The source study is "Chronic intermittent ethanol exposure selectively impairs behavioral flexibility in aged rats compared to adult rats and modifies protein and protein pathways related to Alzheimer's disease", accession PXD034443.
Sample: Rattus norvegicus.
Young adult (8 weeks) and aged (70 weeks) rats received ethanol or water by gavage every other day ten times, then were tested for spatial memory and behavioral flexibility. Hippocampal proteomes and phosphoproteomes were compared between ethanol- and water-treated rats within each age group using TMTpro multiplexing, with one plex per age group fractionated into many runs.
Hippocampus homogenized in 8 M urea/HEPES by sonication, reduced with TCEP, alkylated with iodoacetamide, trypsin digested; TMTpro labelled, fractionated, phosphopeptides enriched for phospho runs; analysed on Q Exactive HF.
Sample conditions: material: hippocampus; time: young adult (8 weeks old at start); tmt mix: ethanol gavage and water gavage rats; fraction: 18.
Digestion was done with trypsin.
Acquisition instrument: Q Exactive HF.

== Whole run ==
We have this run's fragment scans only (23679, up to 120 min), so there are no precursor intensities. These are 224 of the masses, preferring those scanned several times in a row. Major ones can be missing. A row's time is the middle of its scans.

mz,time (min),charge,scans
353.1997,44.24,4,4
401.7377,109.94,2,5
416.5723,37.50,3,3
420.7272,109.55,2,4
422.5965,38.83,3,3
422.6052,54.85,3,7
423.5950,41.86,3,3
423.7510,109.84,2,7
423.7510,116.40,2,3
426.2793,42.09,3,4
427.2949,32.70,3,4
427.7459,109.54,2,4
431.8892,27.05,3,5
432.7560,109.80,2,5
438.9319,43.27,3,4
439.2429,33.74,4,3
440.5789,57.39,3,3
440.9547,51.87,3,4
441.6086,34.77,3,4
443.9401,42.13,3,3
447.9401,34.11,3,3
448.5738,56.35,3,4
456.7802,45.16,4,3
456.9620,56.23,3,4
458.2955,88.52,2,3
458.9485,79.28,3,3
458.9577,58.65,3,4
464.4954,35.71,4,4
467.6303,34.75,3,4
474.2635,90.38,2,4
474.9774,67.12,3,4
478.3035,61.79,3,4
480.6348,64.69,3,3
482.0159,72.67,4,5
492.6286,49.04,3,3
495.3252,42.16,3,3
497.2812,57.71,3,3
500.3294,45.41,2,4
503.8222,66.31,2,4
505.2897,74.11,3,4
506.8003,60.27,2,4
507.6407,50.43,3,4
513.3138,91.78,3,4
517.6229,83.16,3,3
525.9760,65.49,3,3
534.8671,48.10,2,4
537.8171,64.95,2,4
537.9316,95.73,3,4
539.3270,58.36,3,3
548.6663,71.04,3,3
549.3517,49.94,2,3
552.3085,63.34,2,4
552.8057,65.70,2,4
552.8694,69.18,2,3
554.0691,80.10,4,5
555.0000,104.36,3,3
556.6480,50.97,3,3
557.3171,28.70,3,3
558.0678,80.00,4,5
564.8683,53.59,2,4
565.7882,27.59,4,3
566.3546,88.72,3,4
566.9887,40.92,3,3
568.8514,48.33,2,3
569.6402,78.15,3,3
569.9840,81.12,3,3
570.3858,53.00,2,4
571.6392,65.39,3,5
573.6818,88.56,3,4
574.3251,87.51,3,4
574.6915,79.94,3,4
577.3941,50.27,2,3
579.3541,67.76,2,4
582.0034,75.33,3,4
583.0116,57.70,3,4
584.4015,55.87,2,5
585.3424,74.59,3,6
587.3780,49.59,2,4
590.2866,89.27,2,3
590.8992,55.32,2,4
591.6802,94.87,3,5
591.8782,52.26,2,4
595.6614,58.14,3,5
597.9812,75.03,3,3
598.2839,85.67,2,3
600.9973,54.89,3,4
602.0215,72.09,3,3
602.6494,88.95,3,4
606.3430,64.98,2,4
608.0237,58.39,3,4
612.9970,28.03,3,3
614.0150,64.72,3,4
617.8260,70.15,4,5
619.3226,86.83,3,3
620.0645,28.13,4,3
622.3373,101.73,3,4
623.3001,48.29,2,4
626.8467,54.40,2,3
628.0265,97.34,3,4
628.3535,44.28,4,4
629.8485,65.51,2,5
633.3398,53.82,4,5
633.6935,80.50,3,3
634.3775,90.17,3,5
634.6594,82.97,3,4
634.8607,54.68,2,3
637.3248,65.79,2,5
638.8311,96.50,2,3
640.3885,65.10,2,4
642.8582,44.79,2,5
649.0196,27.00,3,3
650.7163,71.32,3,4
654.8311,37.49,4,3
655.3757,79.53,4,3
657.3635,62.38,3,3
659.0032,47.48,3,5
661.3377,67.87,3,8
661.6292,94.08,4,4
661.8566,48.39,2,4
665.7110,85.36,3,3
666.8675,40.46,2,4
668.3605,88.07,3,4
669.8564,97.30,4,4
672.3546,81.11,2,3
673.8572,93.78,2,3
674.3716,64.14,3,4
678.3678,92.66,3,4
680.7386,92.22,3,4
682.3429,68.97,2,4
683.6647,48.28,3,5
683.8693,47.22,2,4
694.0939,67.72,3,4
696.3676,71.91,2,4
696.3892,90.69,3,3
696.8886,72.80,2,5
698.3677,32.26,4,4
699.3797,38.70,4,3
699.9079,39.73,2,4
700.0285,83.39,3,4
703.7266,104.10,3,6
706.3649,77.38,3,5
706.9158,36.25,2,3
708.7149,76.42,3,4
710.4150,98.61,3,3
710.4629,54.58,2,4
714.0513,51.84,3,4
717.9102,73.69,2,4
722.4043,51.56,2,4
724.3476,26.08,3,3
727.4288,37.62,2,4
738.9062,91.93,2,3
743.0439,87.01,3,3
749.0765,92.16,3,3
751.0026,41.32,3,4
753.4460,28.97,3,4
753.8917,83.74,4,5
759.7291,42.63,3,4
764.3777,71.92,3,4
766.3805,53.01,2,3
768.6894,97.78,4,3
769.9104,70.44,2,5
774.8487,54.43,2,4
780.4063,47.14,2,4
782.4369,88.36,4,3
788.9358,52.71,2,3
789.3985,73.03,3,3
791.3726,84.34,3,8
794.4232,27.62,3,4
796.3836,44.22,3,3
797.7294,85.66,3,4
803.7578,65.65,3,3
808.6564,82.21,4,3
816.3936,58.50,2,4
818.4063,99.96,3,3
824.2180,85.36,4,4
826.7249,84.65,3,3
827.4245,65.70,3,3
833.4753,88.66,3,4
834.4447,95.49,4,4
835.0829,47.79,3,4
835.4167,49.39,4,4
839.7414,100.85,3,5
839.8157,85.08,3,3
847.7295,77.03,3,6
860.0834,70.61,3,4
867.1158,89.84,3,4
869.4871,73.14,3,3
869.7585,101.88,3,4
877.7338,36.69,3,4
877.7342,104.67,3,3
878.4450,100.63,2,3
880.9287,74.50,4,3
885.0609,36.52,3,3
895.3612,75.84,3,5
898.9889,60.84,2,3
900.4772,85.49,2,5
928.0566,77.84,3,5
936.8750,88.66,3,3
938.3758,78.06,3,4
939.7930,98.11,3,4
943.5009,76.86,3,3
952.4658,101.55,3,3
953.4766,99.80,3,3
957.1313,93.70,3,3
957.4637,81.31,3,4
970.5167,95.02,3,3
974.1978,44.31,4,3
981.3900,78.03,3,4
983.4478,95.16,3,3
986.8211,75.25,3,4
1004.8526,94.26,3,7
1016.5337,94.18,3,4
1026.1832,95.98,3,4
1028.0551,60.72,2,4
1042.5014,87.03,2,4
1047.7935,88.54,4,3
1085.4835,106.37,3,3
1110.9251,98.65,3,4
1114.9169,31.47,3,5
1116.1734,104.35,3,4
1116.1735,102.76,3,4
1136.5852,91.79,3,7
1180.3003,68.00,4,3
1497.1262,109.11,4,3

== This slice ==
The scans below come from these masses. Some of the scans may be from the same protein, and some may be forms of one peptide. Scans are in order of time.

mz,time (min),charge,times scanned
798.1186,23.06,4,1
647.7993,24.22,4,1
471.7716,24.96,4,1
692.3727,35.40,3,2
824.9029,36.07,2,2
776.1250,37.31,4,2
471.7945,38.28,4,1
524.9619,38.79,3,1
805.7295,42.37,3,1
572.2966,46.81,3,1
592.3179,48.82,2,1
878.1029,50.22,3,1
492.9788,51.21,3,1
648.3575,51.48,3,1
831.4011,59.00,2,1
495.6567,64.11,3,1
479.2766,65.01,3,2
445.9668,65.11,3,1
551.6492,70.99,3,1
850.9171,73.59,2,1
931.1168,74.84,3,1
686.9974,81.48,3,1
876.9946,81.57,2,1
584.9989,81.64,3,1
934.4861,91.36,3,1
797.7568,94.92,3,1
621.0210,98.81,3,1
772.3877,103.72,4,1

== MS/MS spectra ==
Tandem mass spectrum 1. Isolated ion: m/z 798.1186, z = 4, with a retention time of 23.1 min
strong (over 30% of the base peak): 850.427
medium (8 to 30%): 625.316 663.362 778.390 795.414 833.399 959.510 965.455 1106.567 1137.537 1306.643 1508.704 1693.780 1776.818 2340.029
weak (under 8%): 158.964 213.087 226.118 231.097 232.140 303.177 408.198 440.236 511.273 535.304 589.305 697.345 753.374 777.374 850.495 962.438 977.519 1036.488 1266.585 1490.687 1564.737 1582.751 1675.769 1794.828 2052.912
Annotated peaks: {"y2": 232.140, "y3": 303.177, "y4": 440.236, "y5": 511.273, "y6": 625.316, "y7": 753.374, "y8": 850.427, "y9": 965.455, "y10": 1036.488, "y11": 1137.537, "y12": 1266.585, "b2": 231.097, "b6": 977.519, "b7": 1106.567, "b8++": 589.305, "b9": 1306.643, "b10++": 697.345, "b11": 1508.704, "b13": 1693.780, "b14": 1794.828, "b15++": 962.438, "b16": 2052.912, "b19": 2340.029, "y8-NH3": 833.399, "b2-H2O": 213.087, "b6-H2O": 959.510, "b11-H2O": 1490.687, "b13-H2O": 1675.769, "b14-H2O": 1776.818, "int(PQ)": 226.118}
Proposed sequence: ETQDK[TMTpro]AEAESDGQTEETADPQNAHAGR [confident]
Protein: Eukaryotic translation initiation factor 4 gamma, 3 (Eif4g3, A0A8I6A378)

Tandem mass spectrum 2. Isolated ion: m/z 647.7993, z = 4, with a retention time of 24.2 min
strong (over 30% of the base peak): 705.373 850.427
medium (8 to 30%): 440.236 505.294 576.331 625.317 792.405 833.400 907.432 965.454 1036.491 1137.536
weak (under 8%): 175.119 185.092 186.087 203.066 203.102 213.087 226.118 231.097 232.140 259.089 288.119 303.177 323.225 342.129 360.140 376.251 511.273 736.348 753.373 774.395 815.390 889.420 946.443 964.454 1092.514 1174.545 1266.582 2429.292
Compared with scan 1, this peptide measures about 601.28 Da lighter. The peaks in common include scan 1's y5, y6, y7, y8, y9, y10, y11 and y12. Moved by the same mass: scan 1's b6 to 376.251 (b1 here), b7 to 505.294 (b2 here), b9 to 705.373 (b4 here), b11 to 907.432 (b6 here), b13 to 1092.514 (b8 here).
Annotated peaks: {"y1": 175.119, "y2": 232.140, "y3": 303.177, "y4": 440.236, "y5": 511.273, "y6": 625.317, "y7": 753.373, "y8": 850.427, "y9": 965.454, "y10": 1036.491, "y11": 1137.536, "y12": 1266.582, "b1": 376.251, "b2": 505.294, "b3": 576.331, "b4": 705.373, "b5": 792.405, "b6": 907.432, "b7": 964.454, "b8": 1092.514, "y7-NH3": 736.348, "y8-NH3": 833.400, "b5-H2O": 774.395, "b6-H2O": 889.420, "b7-H2O": 946.443, "int(DP-CO)": 185.092, "int(GQ)": 186.087, "int(SD)": 203.066, "int(TE-CO)": 203.102, "int(DP)": 213.087, "int(PQ)": 226.118, "int(TE)": 231.097, "int(AES)": 288.119, "int(TEE-H2O)": 342.129, "int(TEE)": 360.140}
Proposed sequence: [TMTpro]-AEAESDGQTEETADPQNAHAGR [confident]
Protein: Eukaryotic translation initiation factor 4 gamma, 3 (Eif4g3, A0A8I6A378)

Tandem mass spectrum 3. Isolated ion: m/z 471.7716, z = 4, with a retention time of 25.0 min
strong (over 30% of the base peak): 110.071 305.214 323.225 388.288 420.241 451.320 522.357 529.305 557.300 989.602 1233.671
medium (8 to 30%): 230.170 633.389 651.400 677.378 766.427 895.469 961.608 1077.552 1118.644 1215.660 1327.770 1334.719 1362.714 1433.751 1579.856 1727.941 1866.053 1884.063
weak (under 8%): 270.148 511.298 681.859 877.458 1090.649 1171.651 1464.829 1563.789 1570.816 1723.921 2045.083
Annotated peaks: {"y1": 451.320, "y2": 522.357, "y3": 651.400, "y4": 766.427, "y5": 895.469, "y6": 1327.770, "y7": 1464.829, "b1": 420.241, "b2": 557.300, "b3": 989.602, "b4": 1118.644, "b5": 1233.671, "b6": 1362.714, "b6++": 681.859, "b7": 1433.751, "y3-H2O": 633.389, "y5-H2O": 877.458, "b2-H2O++": 270.148, "b5-H2O": 1215.660, "a2": 529.305, "a3": 961.608, "a4": 1090.649, "a6": 1334.719, "precursor": 1884.063, "int(K[TMTpro]ED)": 677.378, "imm H": 110.071, "whole tag": 305.214}
Proposed sequence: [TMTpro]-N[Deamidated]HK[TMTpro]EDEAK[TMTpro] [confident]
Protein: AP-3 complex subunit delta-1 (Ap3d1, F7F0K5)

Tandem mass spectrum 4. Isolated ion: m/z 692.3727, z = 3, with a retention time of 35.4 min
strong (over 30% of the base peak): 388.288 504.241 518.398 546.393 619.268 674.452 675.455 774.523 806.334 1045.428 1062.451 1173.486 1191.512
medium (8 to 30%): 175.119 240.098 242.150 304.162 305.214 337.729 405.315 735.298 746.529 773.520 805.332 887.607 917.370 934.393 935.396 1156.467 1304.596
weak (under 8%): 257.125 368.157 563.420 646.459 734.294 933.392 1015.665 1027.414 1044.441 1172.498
Annotated peaks: {"y1": 175.119, "y2": 304.162, "y4": 504.241, "y5": 619.268, "y6": 734.294, "y7": 805.332, "y8": 933.392, "b2": 546.393, "b3": 674.452, "b3++": 337.729, "b4": 773.520, "a1": 405.315, "a2": 518.398, "a3": 646.459, "int(IQ)": 242.150, "int(QQ)": 257.125, "whole tag": 305.214}
Proposed sequence: K[TMTpro]IQVLQQQADDAEER [fairly confident] / [TMTpro]-KIQVLQQQADDAEER [doubtful]
Protein: Tropomyosin alpha-3 chain (Tpm3, Q63610)

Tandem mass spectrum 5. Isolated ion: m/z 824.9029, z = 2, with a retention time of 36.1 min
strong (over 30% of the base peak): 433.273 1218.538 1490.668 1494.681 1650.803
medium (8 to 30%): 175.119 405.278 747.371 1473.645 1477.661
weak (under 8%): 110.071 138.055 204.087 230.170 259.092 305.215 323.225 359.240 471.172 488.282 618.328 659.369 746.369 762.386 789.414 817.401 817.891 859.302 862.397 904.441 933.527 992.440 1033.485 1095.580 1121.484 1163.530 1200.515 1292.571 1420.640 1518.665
Annotated peaks: {"y1": 175.119, "y3": 359.240, "y4": 488.282, "y6": 746.369, "b1": 433.273, "b3": 659.369, "a1": 405.278, "whole tag": 305.215}
Proposed sequence: [TMTpro]-QPEEDEEELAR [fairly confident]
Protein: AP-3 complex subunit delta-1 (Ap3d1, F7F0K5)

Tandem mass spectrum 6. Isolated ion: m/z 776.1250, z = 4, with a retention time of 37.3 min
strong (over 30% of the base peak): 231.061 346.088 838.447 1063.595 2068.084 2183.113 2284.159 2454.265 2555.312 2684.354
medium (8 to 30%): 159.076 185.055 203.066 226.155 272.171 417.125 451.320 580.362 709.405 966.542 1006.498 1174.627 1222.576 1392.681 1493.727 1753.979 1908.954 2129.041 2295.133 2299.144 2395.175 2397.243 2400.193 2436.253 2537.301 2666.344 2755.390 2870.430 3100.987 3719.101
Annotated peaks: none
Proposed sequence: no peptide assigned

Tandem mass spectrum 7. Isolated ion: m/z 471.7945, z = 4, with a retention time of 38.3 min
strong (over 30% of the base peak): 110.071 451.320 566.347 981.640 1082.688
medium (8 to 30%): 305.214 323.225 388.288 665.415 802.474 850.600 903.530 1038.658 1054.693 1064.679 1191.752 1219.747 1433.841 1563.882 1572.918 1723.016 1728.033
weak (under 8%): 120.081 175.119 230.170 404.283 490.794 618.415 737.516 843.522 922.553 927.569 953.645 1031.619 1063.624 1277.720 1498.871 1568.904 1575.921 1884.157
Annotated peaks: {"y1": 451.320, "y2": 566.347, "y3": 665.415, "y4": 802.474, "y5": 903.530, "b1": 737.516, "b2": 850.600, "b3": 981.640, "b4": 1082.688, "b5": 1219.747, "b7": 1433.841, "b4-H2O": 1064.679, "a3": 953.645, "a4": 1054.693, "a5": 1191.752, "precursor": 1884.157, "imm H": 110.071, "whole tag": 305.214}
Proposed sequence: [TMTpro]-K[TMTpro]LMTHVDK[TMTpro] [confident]
Protein: AP-3 complex subunit delta-1 (Ap3d1, F7F0K5)

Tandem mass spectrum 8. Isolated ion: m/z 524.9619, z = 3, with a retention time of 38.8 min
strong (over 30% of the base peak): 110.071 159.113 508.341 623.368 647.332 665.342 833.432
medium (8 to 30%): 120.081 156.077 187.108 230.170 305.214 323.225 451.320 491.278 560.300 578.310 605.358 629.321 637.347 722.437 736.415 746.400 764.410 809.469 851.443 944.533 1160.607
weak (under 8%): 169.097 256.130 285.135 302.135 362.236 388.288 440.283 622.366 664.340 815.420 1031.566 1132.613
Annotated peaks: {"y1": 451.320, "y2": 508.341, "y3": 623.368, "y4": 722.437, "y5": 809.469, "b1": 362.236, "b2": 491.278, "b3": 578.310, "b4": 665.342, "b5": 764.410, "b6": 851.443, "y3-H2O": 605.358, "b3-H2O": 560.300, "b4-H2O": 647.332, "b5-H2O": 746.400, "b6-H2O": 833.432, "a4": 637.347, "a5": 736.415, "int(SV-CO)": 159.113, "int(SV-H2O)": 169.097, "int(SV)": 187.108, "int(SVD)": 302.135, "whole tag": 305.214}
Proposed sequence: [TMTpro]-GESSVSVDGK[TMTpro] [confident]
Protein: AP-3 complex subunit delta-1 (Ap3d1, F7F0K5)

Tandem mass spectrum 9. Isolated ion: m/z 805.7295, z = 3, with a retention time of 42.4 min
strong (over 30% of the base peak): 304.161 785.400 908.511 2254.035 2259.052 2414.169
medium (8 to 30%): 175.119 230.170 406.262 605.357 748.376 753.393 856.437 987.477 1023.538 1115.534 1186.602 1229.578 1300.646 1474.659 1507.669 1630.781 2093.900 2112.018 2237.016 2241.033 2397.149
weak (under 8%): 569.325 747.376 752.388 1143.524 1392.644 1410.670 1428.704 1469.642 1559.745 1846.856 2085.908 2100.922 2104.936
Annotated peaks: {"y1": 175.119, "y2": 304.161, "y5": 908.511, "y6": 1023.538, "y7": 1186.602, "y8": 1300.646, "y9": 1428.704, "y10": 1559.745, "y11": 1630.781, "y13": 1846.856, "b1": 406.262, "b2": 569.325, "b4": 785.400, "b5": 856.437, "b6": 987.477, "b7": 1115.534, "b8": 1229.578, "b9": 1392.644, "b10": 1507.669, "b13": 2112.018, "int(N[Deamidated]GK[TMTpro])": 605.357}
Proposed sequence: [TMTpro]-TYTDAMQNYN[Deamidated]GK[TMTpro]DER [confident]
Protein: Tetraspanin (Tspan7, A0A9K3Y7X8)

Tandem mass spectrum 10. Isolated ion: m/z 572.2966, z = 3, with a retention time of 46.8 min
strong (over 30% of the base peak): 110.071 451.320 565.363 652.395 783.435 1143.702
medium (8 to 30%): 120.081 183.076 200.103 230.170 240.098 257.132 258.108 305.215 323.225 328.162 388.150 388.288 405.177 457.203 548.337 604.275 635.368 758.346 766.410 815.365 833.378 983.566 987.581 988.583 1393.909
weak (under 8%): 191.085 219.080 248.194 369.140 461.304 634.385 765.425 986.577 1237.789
Annotated peaks: {"y1": 451.320, "y2": 565.363, "y3": 652.395, "y4": 783.435, "b2": 200.103, "b3": 328.162, "b4": 457.203, "b5": 604.275, "b8": 833.378, "y2-NH3": 548.337, "y3-H2O": 634.385, "y3-NH3": 635.368, "y4-H2O": 765.425, "y4-NH3": 766.410, "b2-NH3": 183.076, "b7-H2O": 758.346, "b8-H2O": 815.365, "int(MS-CO)": 191.085, "int(MS)": 219.080, "int(QE-H2O)": 240.098, "int(QE)": 258.108, "int(QEF)": 405.177, "imm F": 120.081, "whole tag": 305.215}
Proposed sequence: AQQEFATGVMSNK[TMTpro] [confident]
Protein: Secretory carrier-associated membrane protein 1 (Scamp1, P56603)

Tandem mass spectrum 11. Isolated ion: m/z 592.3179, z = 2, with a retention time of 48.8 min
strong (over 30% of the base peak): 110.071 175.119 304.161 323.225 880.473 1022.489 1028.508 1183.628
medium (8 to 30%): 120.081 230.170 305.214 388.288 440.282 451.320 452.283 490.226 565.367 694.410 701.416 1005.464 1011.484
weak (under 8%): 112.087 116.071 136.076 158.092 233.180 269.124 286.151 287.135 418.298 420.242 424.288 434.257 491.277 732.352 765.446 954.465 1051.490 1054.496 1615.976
Annotated peaks: {"y1": 175.119, "y2": 304.161, "y4": 490.226, "y6": 732.352, "b1": 452.283, "b2": 565.367, "b3": 694.410, "b4": 765.446, "b5": 880.473, "y1-NH3": 158.092, "y2-H2O": 286.151, "y2-NH3": 287.135, "a1": 424.288, "precursor": 1183.628, "imm R-NH3": 112.087, "imm F": 120.081, "whole tag": 305.214}
Proposed sequence: [TMTpro]-FLEADER [fairly confident]
Protein: Geranylgeranyl transferase type-2 subunit alpha (Rabggta, Q08602)

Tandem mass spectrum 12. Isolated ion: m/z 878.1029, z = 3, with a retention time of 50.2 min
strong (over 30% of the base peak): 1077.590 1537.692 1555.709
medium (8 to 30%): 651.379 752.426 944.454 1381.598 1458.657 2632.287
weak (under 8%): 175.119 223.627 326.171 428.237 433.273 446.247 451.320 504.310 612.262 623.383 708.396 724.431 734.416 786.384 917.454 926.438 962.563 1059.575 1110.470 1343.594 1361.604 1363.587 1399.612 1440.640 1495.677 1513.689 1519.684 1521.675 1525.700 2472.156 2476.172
Annotated peaks: {"y1": 175.119, "y3": 446.247, "y3++": 223.627, "y7": 786.384, "y9": 944.454, "y14": 1361.604, "y15": 1458.657, "y16": 1555.709, "b1": 433.273, "b2": 504.310, "b3": 651.379, "b4": 752.426, "b6": 962.563, "b7": 1077.590, "y3-H2O": 428.237, "y9-H2O": 926.438, "y14-H2O": 1343.594, "y15-H2O": 1440.640, "y16-H2O": 1537.692, "b4-H2O": 734.416, "b7-H2O": 1059.575, "a3": 623.383, "a4": 724.431, "precursor": 2632.287, "int(PID)": 326.171}
Proposed sequence: [TMTpro]-QAFTPIDPPSGSADASPAGDRDR [confident]
Protein: Hamartin (Tsc1, Q9Z136)

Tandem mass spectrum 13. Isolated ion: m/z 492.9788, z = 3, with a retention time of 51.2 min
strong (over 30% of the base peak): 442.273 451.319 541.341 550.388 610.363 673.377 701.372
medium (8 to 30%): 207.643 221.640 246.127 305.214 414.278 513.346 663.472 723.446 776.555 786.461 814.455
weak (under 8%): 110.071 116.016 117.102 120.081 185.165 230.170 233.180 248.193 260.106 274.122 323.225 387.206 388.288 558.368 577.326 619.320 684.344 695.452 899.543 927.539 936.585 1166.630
Annotated peaks: {"y1": 451.319, "y2": 550.388, "y3": 663.472, "y4": 776.555, "y5": 936.585, "b1": 442.273, "b1++": 221.640, "b2": 541.341, "b3": 701.372, "b4": 814.455, "b5": 927.539, "a1": 414.278, "a2": 513.346, "a3": 673.377, "a4": 786.461, "a5": 899.543, "int(C[Carbamidomethyl]L-CO)": 246.127, "int(VC[Carbamidomethyl])": 260.106, "int(C[Carbamidomethyl]L)": 274.122, "int(C[Carbamidomethyl]LL)": 387.206, "imm H": 110.071, "whole tag": 305.214}
Proposed sequence: [TMTpro]-HVC[Carbamidomethyl]LLVK[TMTpro] [confident]
Protein: AP-3 complex subunit delta-1 (Ap3d1, F7F0K5)

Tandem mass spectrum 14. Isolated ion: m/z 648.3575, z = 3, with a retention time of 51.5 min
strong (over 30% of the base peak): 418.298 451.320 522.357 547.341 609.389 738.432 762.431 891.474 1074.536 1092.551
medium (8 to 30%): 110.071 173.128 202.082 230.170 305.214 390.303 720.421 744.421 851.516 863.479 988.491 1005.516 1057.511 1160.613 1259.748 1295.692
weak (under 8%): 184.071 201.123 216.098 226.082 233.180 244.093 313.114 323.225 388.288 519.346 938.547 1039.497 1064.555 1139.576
Annotated peaks: {"y1": 451.320, "y2": 522.357, "y3": 609.389, "y4": 738.432, "y5": 851.516, "y6": 938.547, "b1": 418.298, "b2": 547.341, "b4": 762.431, "b5": 891.474, "b6": 1005.516, "b7": 1092.551, "y4-H2O": 720.421, "b4-H2O": 744.421, "b6-NH3": 988.491, "b7-H2O": 1074.536, "a1": 390.303, "a2": 519.346, "a5": 863.479, "a7": 1064.555, "int(SL-CO)": 173.128, "int(NS-H2O)": 184.071, "int(SL)": 201.123, "int(NS)": 202.082, "int(TN)": 216.098, "int(NE-H2O)": 226.082, "int(NE)": 244.093, "whole tag": 305.214}
Proposed sequence: [TMTpro]-IETNENSLESAK[TMTpro] [confident]
Protein: Cytoskeleton-associated protein 4 (Ckap4, D3ZH41)

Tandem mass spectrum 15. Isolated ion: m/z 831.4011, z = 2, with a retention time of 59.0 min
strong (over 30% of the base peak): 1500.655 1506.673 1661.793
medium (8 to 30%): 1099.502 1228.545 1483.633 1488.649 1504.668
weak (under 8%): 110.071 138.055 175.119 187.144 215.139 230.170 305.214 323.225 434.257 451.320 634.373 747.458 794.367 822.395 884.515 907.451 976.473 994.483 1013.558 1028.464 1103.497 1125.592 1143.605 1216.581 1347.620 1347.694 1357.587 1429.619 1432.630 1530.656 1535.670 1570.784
Annotated peaks: {"y1": 175.119, "y8": 1028.464, "y9": 1099.502, "y10": 1228.545, "b1": 434.257, "b4": 794.367, "b5": 907.451, "b6": 994.483, "b6-H2O": 976.473, "precursor-H2O++": 822.395, "precursor": 1661.793, "whole tag": 305.214}
Proposed sequence: [TMTpro]-EEAC[Carbamidomethyl]LSVC[Carbamidomethyl]FSR [fairly confident]
Protein: Geranylgeranyl transferase type-2 subunit alpha (Rabggta, Q08602)

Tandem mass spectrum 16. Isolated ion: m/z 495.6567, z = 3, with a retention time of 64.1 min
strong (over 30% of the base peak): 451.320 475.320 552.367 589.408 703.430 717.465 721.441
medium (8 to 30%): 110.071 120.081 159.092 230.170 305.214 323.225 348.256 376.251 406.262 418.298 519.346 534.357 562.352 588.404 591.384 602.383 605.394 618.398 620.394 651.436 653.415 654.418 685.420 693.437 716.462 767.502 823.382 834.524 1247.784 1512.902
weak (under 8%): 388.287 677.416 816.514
Annotated peaks: {"y1": 451.320, "y2": 552.367, "y3": 651.436, "b1": 418.298, "b2": 519.346, "b3": 620.394, "b4": 721.441, "b5": 834.524, "y2-H2O": 534.357, "b3-H2O": 602.383, "b4-H2O": 703.430, "b5-H2O": 816.514, "whole tag": 305.214}
Proposed sequence: [TMTpro]-ITTTLVTK[TMTpro] [confident]
Protein: Uncharacterized protein (Spata33, A6IZW5)

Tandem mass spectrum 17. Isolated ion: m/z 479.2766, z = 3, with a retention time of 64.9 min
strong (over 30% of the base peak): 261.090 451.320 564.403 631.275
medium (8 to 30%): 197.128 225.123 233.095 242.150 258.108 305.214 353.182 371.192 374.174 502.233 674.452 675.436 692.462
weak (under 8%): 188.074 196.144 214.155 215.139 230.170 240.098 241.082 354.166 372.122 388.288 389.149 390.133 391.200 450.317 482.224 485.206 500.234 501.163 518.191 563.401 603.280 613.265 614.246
Annotated peaks: {"y1": 451.320, "y2": 564.403, "y3": 692.462, "b2": 261.090, "b3": 374.174, "b4": 502.233, "b5": 631.275, "y3-H2O": 674.452, "y3-NH3": 675.436, "b4-NH3": 485.206, "b5-H2O": 613.265, "b5-NH3": 614.246, "a2": 233.095, "a5": 603.280, "int(LQ-CO)": 214.155, "int(QE-H2O)": 240.098, "int(LQ)": 242.150, "int(QE)": 258.108, "int(ELQ-H2O)": 353.182, "int(ELQ)": 371.192, "int(ELQE)": 500.234, "whole tag": 305.214}
Proposed sequence: MELQEIQLK[TMTpro] [leaning] / MEIQEIQLK[TMTpro] [doubtful]
Protein: Tropomyosin alpha-3 chain (Tpm3, Q63610) (or a close relative)

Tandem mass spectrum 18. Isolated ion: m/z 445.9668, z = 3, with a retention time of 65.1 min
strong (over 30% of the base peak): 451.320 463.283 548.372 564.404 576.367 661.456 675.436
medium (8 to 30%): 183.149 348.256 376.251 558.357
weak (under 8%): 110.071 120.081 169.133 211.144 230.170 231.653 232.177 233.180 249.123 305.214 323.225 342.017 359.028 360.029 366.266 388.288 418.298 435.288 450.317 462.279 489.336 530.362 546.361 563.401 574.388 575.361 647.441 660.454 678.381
Annotated peaks: {"y1": 451.320, "y2": 564.404, "y3": 661.456, "b1": 376.251, "b2": 463.283, "b3": 576.367, "b4": 675.436, "b3-H2O": 558.357, "a1": 348.256, "a2": 435.288, "a3": 548.372, "a4": 647.441, "int(PL-CO)": 183.149, "int(PL)": 211.144, "whole tag": 305.214}
Proposed sequence: [TMTpro]-ASIVPLK[TMTpro] [confident]
Protein: ATP synthase F(0) complex subunit f, mitochondrial (Atp5mf, D3ZAF6)

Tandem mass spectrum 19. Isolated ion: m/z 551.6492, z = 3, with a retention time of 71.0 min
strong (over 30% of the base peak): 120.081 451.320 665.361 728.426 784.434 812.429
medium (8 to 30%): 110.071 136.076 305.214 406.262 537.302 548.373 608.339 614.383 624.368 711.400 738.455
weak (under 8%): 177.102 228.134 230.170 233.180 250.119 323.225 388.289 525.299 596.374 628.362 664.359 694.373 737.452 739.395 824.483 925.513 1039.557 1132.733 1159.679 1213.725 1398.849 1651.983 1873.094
Annotated peaks: {"y1": 451.320, "y2": 614.383, "y3": 728.426, "b1": 406.262, "b2": 537.302, "b3": 608.339, "b4": 665.361, "b5": 812.429, "b6": 925.513, "b7": 1039.557, "y2-H2O": 596.374, "y3-NH3": 711.400, "y4-NH3": 824.483, "a5": 784.434, "int(IN)": 228.134, "imm F": 120.081, "imm Y": 136.076, "whole tag": 305.214}
Proposed sequence: [TMTpro]-TMAGFINYK[TMTpro] [confident]
Protein: Trafficking protein particle complex subunit 11 (Trappc11, D3ZHI8)

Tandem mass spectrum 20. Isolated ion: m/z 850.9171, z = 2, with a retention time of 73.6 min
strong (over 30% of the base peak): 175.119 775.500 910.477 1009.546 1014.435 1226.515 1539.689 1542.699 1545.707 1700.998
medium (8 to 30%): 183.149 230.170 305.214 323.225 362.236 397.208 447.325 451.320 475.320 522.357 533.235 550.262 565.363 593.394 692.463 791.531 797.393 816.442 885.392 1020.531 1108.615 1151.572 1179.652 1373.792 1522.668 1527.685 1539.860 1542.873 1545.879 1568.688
Annotated peaks: {"y1": 175.119, "y4": 550.262, "y7": 885.392, "y8": 1014.435, "y10": 1226.515, "b1": 362.236, "b2": 475.320, "b5": 816.442, "b7": 1020.531, "b8": 1151.572, "y4-NH3": 533.235, "a2": 447.325, "whole tag": 305.214}
Proposed sequence: [TMTpro]-GLPDEFGMPYDR [confident]
Protein: Shisa family member 6 (Shisa6, A0A8I6AEE6)

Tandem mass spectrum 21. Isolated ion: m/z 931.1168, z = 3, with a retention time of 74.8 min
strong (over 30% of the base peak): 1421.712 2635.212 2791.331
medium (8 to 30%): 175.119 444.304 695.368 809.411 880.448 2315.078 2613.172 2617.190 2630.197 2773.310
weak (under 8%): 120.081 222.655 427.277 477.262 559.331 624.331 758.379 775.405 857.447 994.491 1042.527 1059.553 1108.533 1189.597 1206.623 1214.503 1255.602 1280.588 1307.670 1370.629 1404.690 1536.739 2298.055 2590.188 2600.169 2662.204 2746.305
Annotated peaks: {"y1": 175.119, "y3": 444.304, "y3++": 222.655, "y4": 559.331, "y6": 775.405, "y9": 1059.553, "y10": 1206.623, "y11": 1307.670, "y12": 1421.712, "y13": 1536.739, "y20": 2315.078, "b2": 477.262, "b3": 624.331, "b4": 695.368, "b5": 809.411, "b6": 880.448, "b7": 994.491, "b8": 1108.533, "b9": 1255.602, "b10": 1370.629, "y3-NH3": 427.277, "y6-NH3": 758.379, "y7-NH3": 857.447, "y9-NH3": 1042.527, "y10-NH3": 1189.597, "y12-NH3": 1404.690, "y20-NH3": 2298.055, "precursor": 2791.331, "imm F": 120.081}
Proposed sequence: [TMTpro]-GDFANANNFDNTFGQVSEDLRR [confident]
Protein: Fibrinogen alpha chain (Fga, P06399)

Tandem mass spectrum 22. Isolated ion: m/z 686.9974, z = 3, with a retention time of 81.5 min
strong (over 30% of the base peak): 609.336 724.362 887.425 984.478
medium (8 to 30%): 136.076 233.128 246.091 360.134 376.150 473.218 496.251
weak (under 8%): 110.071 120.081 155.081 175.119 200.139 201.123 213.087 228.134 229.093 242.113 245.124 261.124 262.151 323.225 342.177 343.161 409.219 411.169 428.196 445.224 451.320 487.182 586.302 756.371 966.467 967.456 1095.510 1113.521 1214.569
Annotated peaks: {"y1": 175.119, "y2": 262.151, "y3": 409.219, "y4": 496.251, "y5": 609.336, "y6": 724.362, "y7": 887.425, "y8": 984.478, "y9": 1113.521, "y10": 1214.569, "b2": 246.091, "b3": 360.134, "b4": 473.218, "b5": 586.302, "y2-NH3": 245.124, "y8-H2O": 966.467, "y8-NH3": 967.456, "y9-H2O": 1095.510, "b7-H2O": 756.371, "a4": 445.224, "int(NI-CO)": 200.139, "int(LS)": 201.123, "int(NI)": 228.134, "int(NN)": 229.093, "int(PY-CO)": 233.128, "int(PY)": 261.124, "int(NNI)": 342.177, "int(PYD)": 376.150, "imm F": 120.081, "imm Y": 136.076}
Proposed sequence: MNNILTSATEPYDLSFSR [confident]
Protein: Shisa family member 6 (Shisa6, A0A8I6AEE6)

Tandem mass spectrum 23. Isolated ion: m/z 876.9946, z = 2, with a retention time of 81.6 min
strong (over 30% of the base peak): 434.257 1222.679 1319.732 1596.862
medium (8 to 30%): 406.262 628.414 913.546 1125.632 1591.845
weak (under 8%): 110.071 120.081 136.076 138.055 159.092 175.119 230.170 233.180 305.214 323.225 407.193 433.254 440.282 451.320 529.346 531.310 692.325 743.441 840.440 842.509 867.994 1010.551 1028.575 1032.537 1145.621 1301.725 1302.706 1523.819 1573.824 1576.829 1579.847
Annotated peaks: {"y1": 175.119, "y5": 529.346, "y6": 628.414, "y7": 743.441, "y8": 842.509, "y9": 913.546, "y10": 1028.575, "y11": 1125.632, "y12": 1222.679, "y13": 1319.732, "b1": 434.257, "b2": 531.310, "b5": 840.440, "b7": 1010.551, "y13-H2O": 1301.725, "y13-NH3": 1302.706, "a1": 406.262, "precursor-H2O++": 867.994, "int(PPPD)": 407.193, "whole tag": 305.214}
Proposed sequence: [TMTpro]-EPPPDAVDVAGLLR [confident]
Protein: Malonyl-CoA-acyl carrier protein transacylase (Mcat, D3ZPF2)

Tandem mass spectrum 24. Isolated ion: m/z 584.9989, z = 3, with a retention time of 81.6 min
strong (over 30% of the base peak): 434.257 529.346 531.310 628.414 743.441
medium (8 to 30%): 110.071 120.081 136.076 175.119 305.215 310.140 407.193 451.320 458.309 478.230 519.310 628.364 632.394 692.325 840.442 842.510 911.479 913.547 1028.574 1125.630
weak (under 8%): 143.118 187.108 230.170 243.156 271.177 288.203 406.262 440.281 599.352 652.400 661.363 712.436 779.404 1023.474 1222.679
Same neutral mass as scan 23, at another charge and at about the same time. Recurring here: scan 23's y5, y6, y7, y8, y9, y10, y11 and y12.
Annotated peaks: {"y1": 175.119, "y2": 288.203, "y4": 458.309, "y5": 529.346, "y6": 628.414, "y7": 743.441, "y8": 842.510, "y9": 913.547, "y10": 1028.574, "y11": 1125.630, "y12": 1222.679, "b1": 434.257, "b2": 531.310, "b3": 628.364, "b5": 840.442, "b6": 911.479, "y2-NH3": 271.177, "a1": 406.262, "int(PPD)": 310.140, "int(PPPD)": 407.193, "int(PPPDA)": 478.230, "whole tag": 305.215}
Proposed sequence: [TMTpro]-EPPPDAVDVAGLLR [confident]
Protein: Malonyl-CoA-acyl carrier protein transacylase (Mcat, D3ZPF2)

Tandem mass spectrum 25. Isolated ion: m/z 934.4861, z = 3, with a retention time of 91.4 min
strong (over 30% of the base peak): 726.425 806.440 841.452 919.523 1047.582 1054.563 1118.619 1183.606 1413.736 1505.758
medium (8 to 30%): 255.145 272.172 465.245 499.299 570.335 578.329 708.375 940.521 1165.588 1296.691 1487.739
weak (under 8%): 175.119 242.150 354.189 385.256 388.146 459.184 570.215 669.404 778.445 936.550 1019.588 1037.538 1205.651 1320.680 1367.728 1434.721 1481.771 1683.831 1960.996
Annotated peaks: {"y1": 175.119, "y2": 272.172, "y3": 385.256, "y4": 499.299, "y5": 570.335, "y6": 669.404, "y7": 726.425, "y8": 841.452, "y9": 940.521, "y10": 1054.563, "y11": 1183.606, "y12": 1296.691, "y13": 1367.728, "y14": 1481.771, "y16": 1683.831, "b1": 465.245, "b2": 578.329, "b4": 806.440, "b5": 919.523, "b6": 1047.582, "b7": 1118.619, "b8": 1205.651, "b9": 1320.680, "b10": 1434.721, "b11": 1505.758, "b15": 1960.996, "y2-NH3": 255.145, "y10-NH3": 1037.538, "y11-H2O": 1165.588, "b11-H2O": 1487.739, "a4": 778.445, "a6": 1019.588, "int(LQ)": 242.150, "int(ASDN)": 388.146}
Proposed sequence: [TMTpro]-C[Carbamidomethyl]LEVLQASDNALENVDGVANLPR [confident]
Protein: Geranylgeranyl transferase type-2 subunit alpha (Rabggta, Q08602)

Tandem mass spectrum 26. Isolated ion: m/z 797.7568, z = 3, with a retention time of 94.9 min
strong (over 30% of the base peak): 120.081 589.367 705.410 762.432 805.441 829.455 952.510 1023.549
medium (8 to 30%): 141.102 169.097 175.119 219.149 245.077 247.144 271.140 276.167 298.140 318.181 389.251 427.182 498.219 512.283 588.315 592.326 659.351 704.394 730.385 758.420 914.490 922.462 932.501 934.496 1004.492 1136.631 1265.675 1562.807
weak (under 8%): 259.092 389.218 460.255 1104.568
Annotated peaks: {"y1": 175.119, "y2": 276.167, "y3": 389.251, "y5": 589.367, "y6": 704.394, "y7": 805.441, "y8": 952.510, "y9": 1023.549, "y10": 1136.631, "y11": 1265.675, "y14": 1562.807, "b2": 247.144, "b3": 318.181, "b4": 389.218, "b6": 588.315, "b7": 659.351, "b8": 758.420, "b9": 829.455, "y8-H2O": 934.496, "a2": 219.149, "int(AP-CO)": 141.102, "int(AP)": 169.097, "int(EE)": 259.092, "int(AAQ)": 271.140, "int(PAE)": 298.140, "int(PAEE)": 427.182, "imm F": 120.081}
Proposed sequence: FVAAQAAVAPAEELAFTDSLITR [confident]
Protein: Geranylgeranyl transferase type-2 subunit alpha (Rabggta, Q08602)

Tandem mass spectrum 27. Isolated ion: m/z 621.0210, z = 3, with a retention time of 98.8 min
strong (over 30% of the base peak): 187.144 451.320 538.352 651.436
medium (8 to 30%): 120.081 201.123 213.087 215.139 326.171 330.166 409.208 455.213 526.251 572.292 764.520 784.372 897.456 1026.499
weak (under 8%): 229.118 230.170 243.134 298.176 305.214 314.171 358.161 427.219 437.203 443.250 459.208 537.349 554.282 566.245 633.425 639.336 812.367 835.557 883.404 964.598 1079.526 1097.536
Annotated peaks: {"y1": 451.320, "y2": 538.352, "y3": 651.436, "y4": 764.520, "y5": 835.557, "y6": 964.598, "b2": 215.139, "b3": 330.166, "b4": 443.250, "b5": 572.292, "b7": 784.372, "b8": 897.456, "b9": 1026.499, "b10": 1097.536, "y3-H2O": 633.425, "b5-H2O": 554.282, "b10-H2O": 1079.526, "a2": 187.144, "int(LS)": 201.123, "int(PD)": 213.087, "int(ID)": 229.118, "int(IE)": 243.134, "int(IEA)": 314.171, "int(PDI)": 326.171, "int(DIE)": 358.161, "int(DIEP)": 455.213, "int(PDIEA)": 526.251, "int(PDIEAL)": 639.336, "whole tag": 305.214}
Proposed sequence: TIDIEPDIEALLSK[TMTpro] [confident]
Protein: Glutathione peroxidase 1 (Gpx1, P04041)

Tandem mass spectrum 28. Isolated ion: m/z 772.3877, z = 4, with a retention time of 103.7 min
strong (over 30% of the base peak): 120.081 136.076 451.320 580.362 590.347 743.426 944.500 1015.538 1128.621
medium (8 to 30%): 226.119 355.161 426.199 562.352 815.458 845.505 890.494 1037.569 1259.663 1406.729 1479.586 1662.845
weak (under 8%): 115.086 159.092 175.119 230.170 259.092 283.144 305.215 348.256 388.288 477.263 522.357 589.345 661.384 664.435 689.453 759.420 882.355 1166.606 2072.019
Annotated peaks: {"y1": 451.320, "y2": 580.362, "y3": 743.426, "y4": 890.494, "y5": 1037.569, "y6": 1166.606, "b2": 477.263, "b3": 590.347, "b5": 815.458, "b6": 944.500, "b7": 1015.538, "b8": 1128.621, "b9": 1259.663, "b10": 1406.729, "b13": 1662.845, "a3": 562.352, "int(PQ)": 226.119, "int(EE)": 259.092, "int(PQE)": 355.161, "int(PQEA)": 426.199, "imm F": 120.081, "imm Y": 136.076, "whole tag": 305.215}
Proposed sequence: [TMTpro]-DGLPQEALMFANAEEEFFYEK[TMTpro] [confident]
Protein: BRCA2 and CDKN1A interacting protein (Bccip, D3ZB65)

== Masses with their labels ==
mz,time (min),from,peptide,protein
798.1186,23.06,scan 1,ETQDK[TMTpro]AEAESDGQTEETADPQNAHAGR,Eif4g3
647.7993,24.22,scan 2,[TMTpro]-AEAESDGQTEETADPQNAHAGR,Eif4g3
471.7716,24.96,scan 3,[TMTpro]-N[Deamidated]HK[TMTpro]EDEAK[TMTpro],Ap3d1
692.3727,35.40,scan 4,K[TMTpro]IQVLQQQADDAEER (site uncertain),Tpm3
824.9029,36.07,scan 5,[TMTpro]-QPEEDEEELAR,Ap3d1
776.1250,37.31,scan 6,not assigned,-
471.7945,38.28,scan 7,[TMTpro]-K[TMTpro]LMTHVDK[TMTpro],Ap3d1
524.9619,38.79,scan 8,[TMTpro]-GESSVSVDGK[TMTpro],Ap3d1
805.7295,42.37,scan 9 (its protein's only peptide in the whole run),[TMTpro]-TYTDAMQNYN[Deamidated]GK[TMTpro]DER,Tspan7 (rests on one peptide)
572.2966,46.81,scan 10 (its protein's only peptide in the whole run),AQQEFATGVMSNK[TMTpro],Scamp1 (rests on one peptide)
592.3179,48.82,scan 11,[TMTpro]-FLEADER,Rabggta
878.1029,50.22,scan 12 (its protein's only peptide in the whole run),[TMTpro]-QAFTPIDPPSGSADASPAGDRDR,Tsc1 (rests on one peptide)
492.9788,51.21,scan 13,[TMTpro]-HVC[Carbamidomethyl]LLVK[TMTpro],Ap3d1
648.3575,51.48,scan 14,[TMTpro]-IETNENSLESAK[TMTpro],Ckap4
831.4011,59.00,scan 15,[TMTpro]-EEAC[Carbamidomethyl]LSVC[Carbamidomethyl]FSR,Rabggta
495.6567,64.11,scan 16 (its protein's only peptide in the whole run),[TMTpro]-ITTTLVTK[TMTpro],Spata33 (rests on one peptide)
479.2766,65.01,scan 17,MELQEIQLK[TMTpro] (I or L uncertain),Tpm3 (or a close relative)
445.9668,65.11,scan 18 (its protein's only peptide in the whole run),[TMTpro]-ASIVPLK[TMTpro],Atp5mf (rests on one peptide)
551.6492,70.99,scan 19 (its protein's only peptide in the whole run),[TMTpro]-TMAGFINYK[TMTpro],Trappc11 (rests on one peptide)
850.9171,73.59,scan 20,[TMTpro]-GLPDEFGMPYDR,Shisa6
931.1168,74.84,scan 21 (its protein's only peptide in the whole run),[TMTpro]-GDFANANNFDNTFGQVSEDLRR,Fga (rests on one peptide)
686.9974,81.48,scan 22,MNNILTSATEPYDLSFSR,Shisa6
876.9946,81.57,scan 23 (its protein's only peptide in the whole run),[TMTpro]-EPPPDAVDVAGLLR,Mcat (rests on one peptide)
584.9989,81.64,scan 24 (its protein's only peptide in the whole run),[TMTpro]-EPPPDAVDVAGLLR,Mcat (rests on one peptide)
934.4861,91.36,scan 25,[TMTpro]-C[Carbamidomethyl]LEVLQASDNALENVDGVANLPR,Rabggta
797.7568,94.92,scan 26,FVAAQAAVAPAEELAFTDSLITR,Rabggta
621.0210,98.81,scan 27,TIDIEPDIEALLSK[TMTpro],Gpx1
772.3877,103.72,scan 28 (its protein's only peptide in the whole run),[TMTpro]-DGLPQEALMFANAEEEFFYEK[TMTpro],Bccip (rests on one peptide)

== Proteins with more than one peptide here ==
- Scans 1 and 2: 2 peptides of Eukaryotic translation initiation factor 4 gamma, 3 (Eif4g3, A0A8I6A378). These scans cover residues 653-679 of its 1769 residues.
- Scans 3, 5, 7, 8 and 13: 5 peptides of AP-3 complex subunit delta-1 (Ap3d1, F7F0K5). These scans cover residues 27-34, 379-386, 657-667, 1166-1172 and 1174-1183 of its 1204 residues.
- Scans 4 and 17: 2 peptides of Tropomyosin alpha-3 chain (Tpm3, Q63610). These scans cover residues 13-27 and 105-113 of its 248 residues. 1 of the peptides could also come from a close relative.
- Scans 11, 15, 25 and 26: 4 peptides of Geranylgeranyl transferase type-2 subunit alpha (Rabggta, Q08602). These scans cover residues 135-141, 151-173, 253-263 and 487-509 of its 567 residues.
- Scans 20 and 22: 2 peptides of Shisa family member 6 (Shisa6, A0A8I6AEE6). These scans cover residues 324-341 and 430-441 of its 553 residues.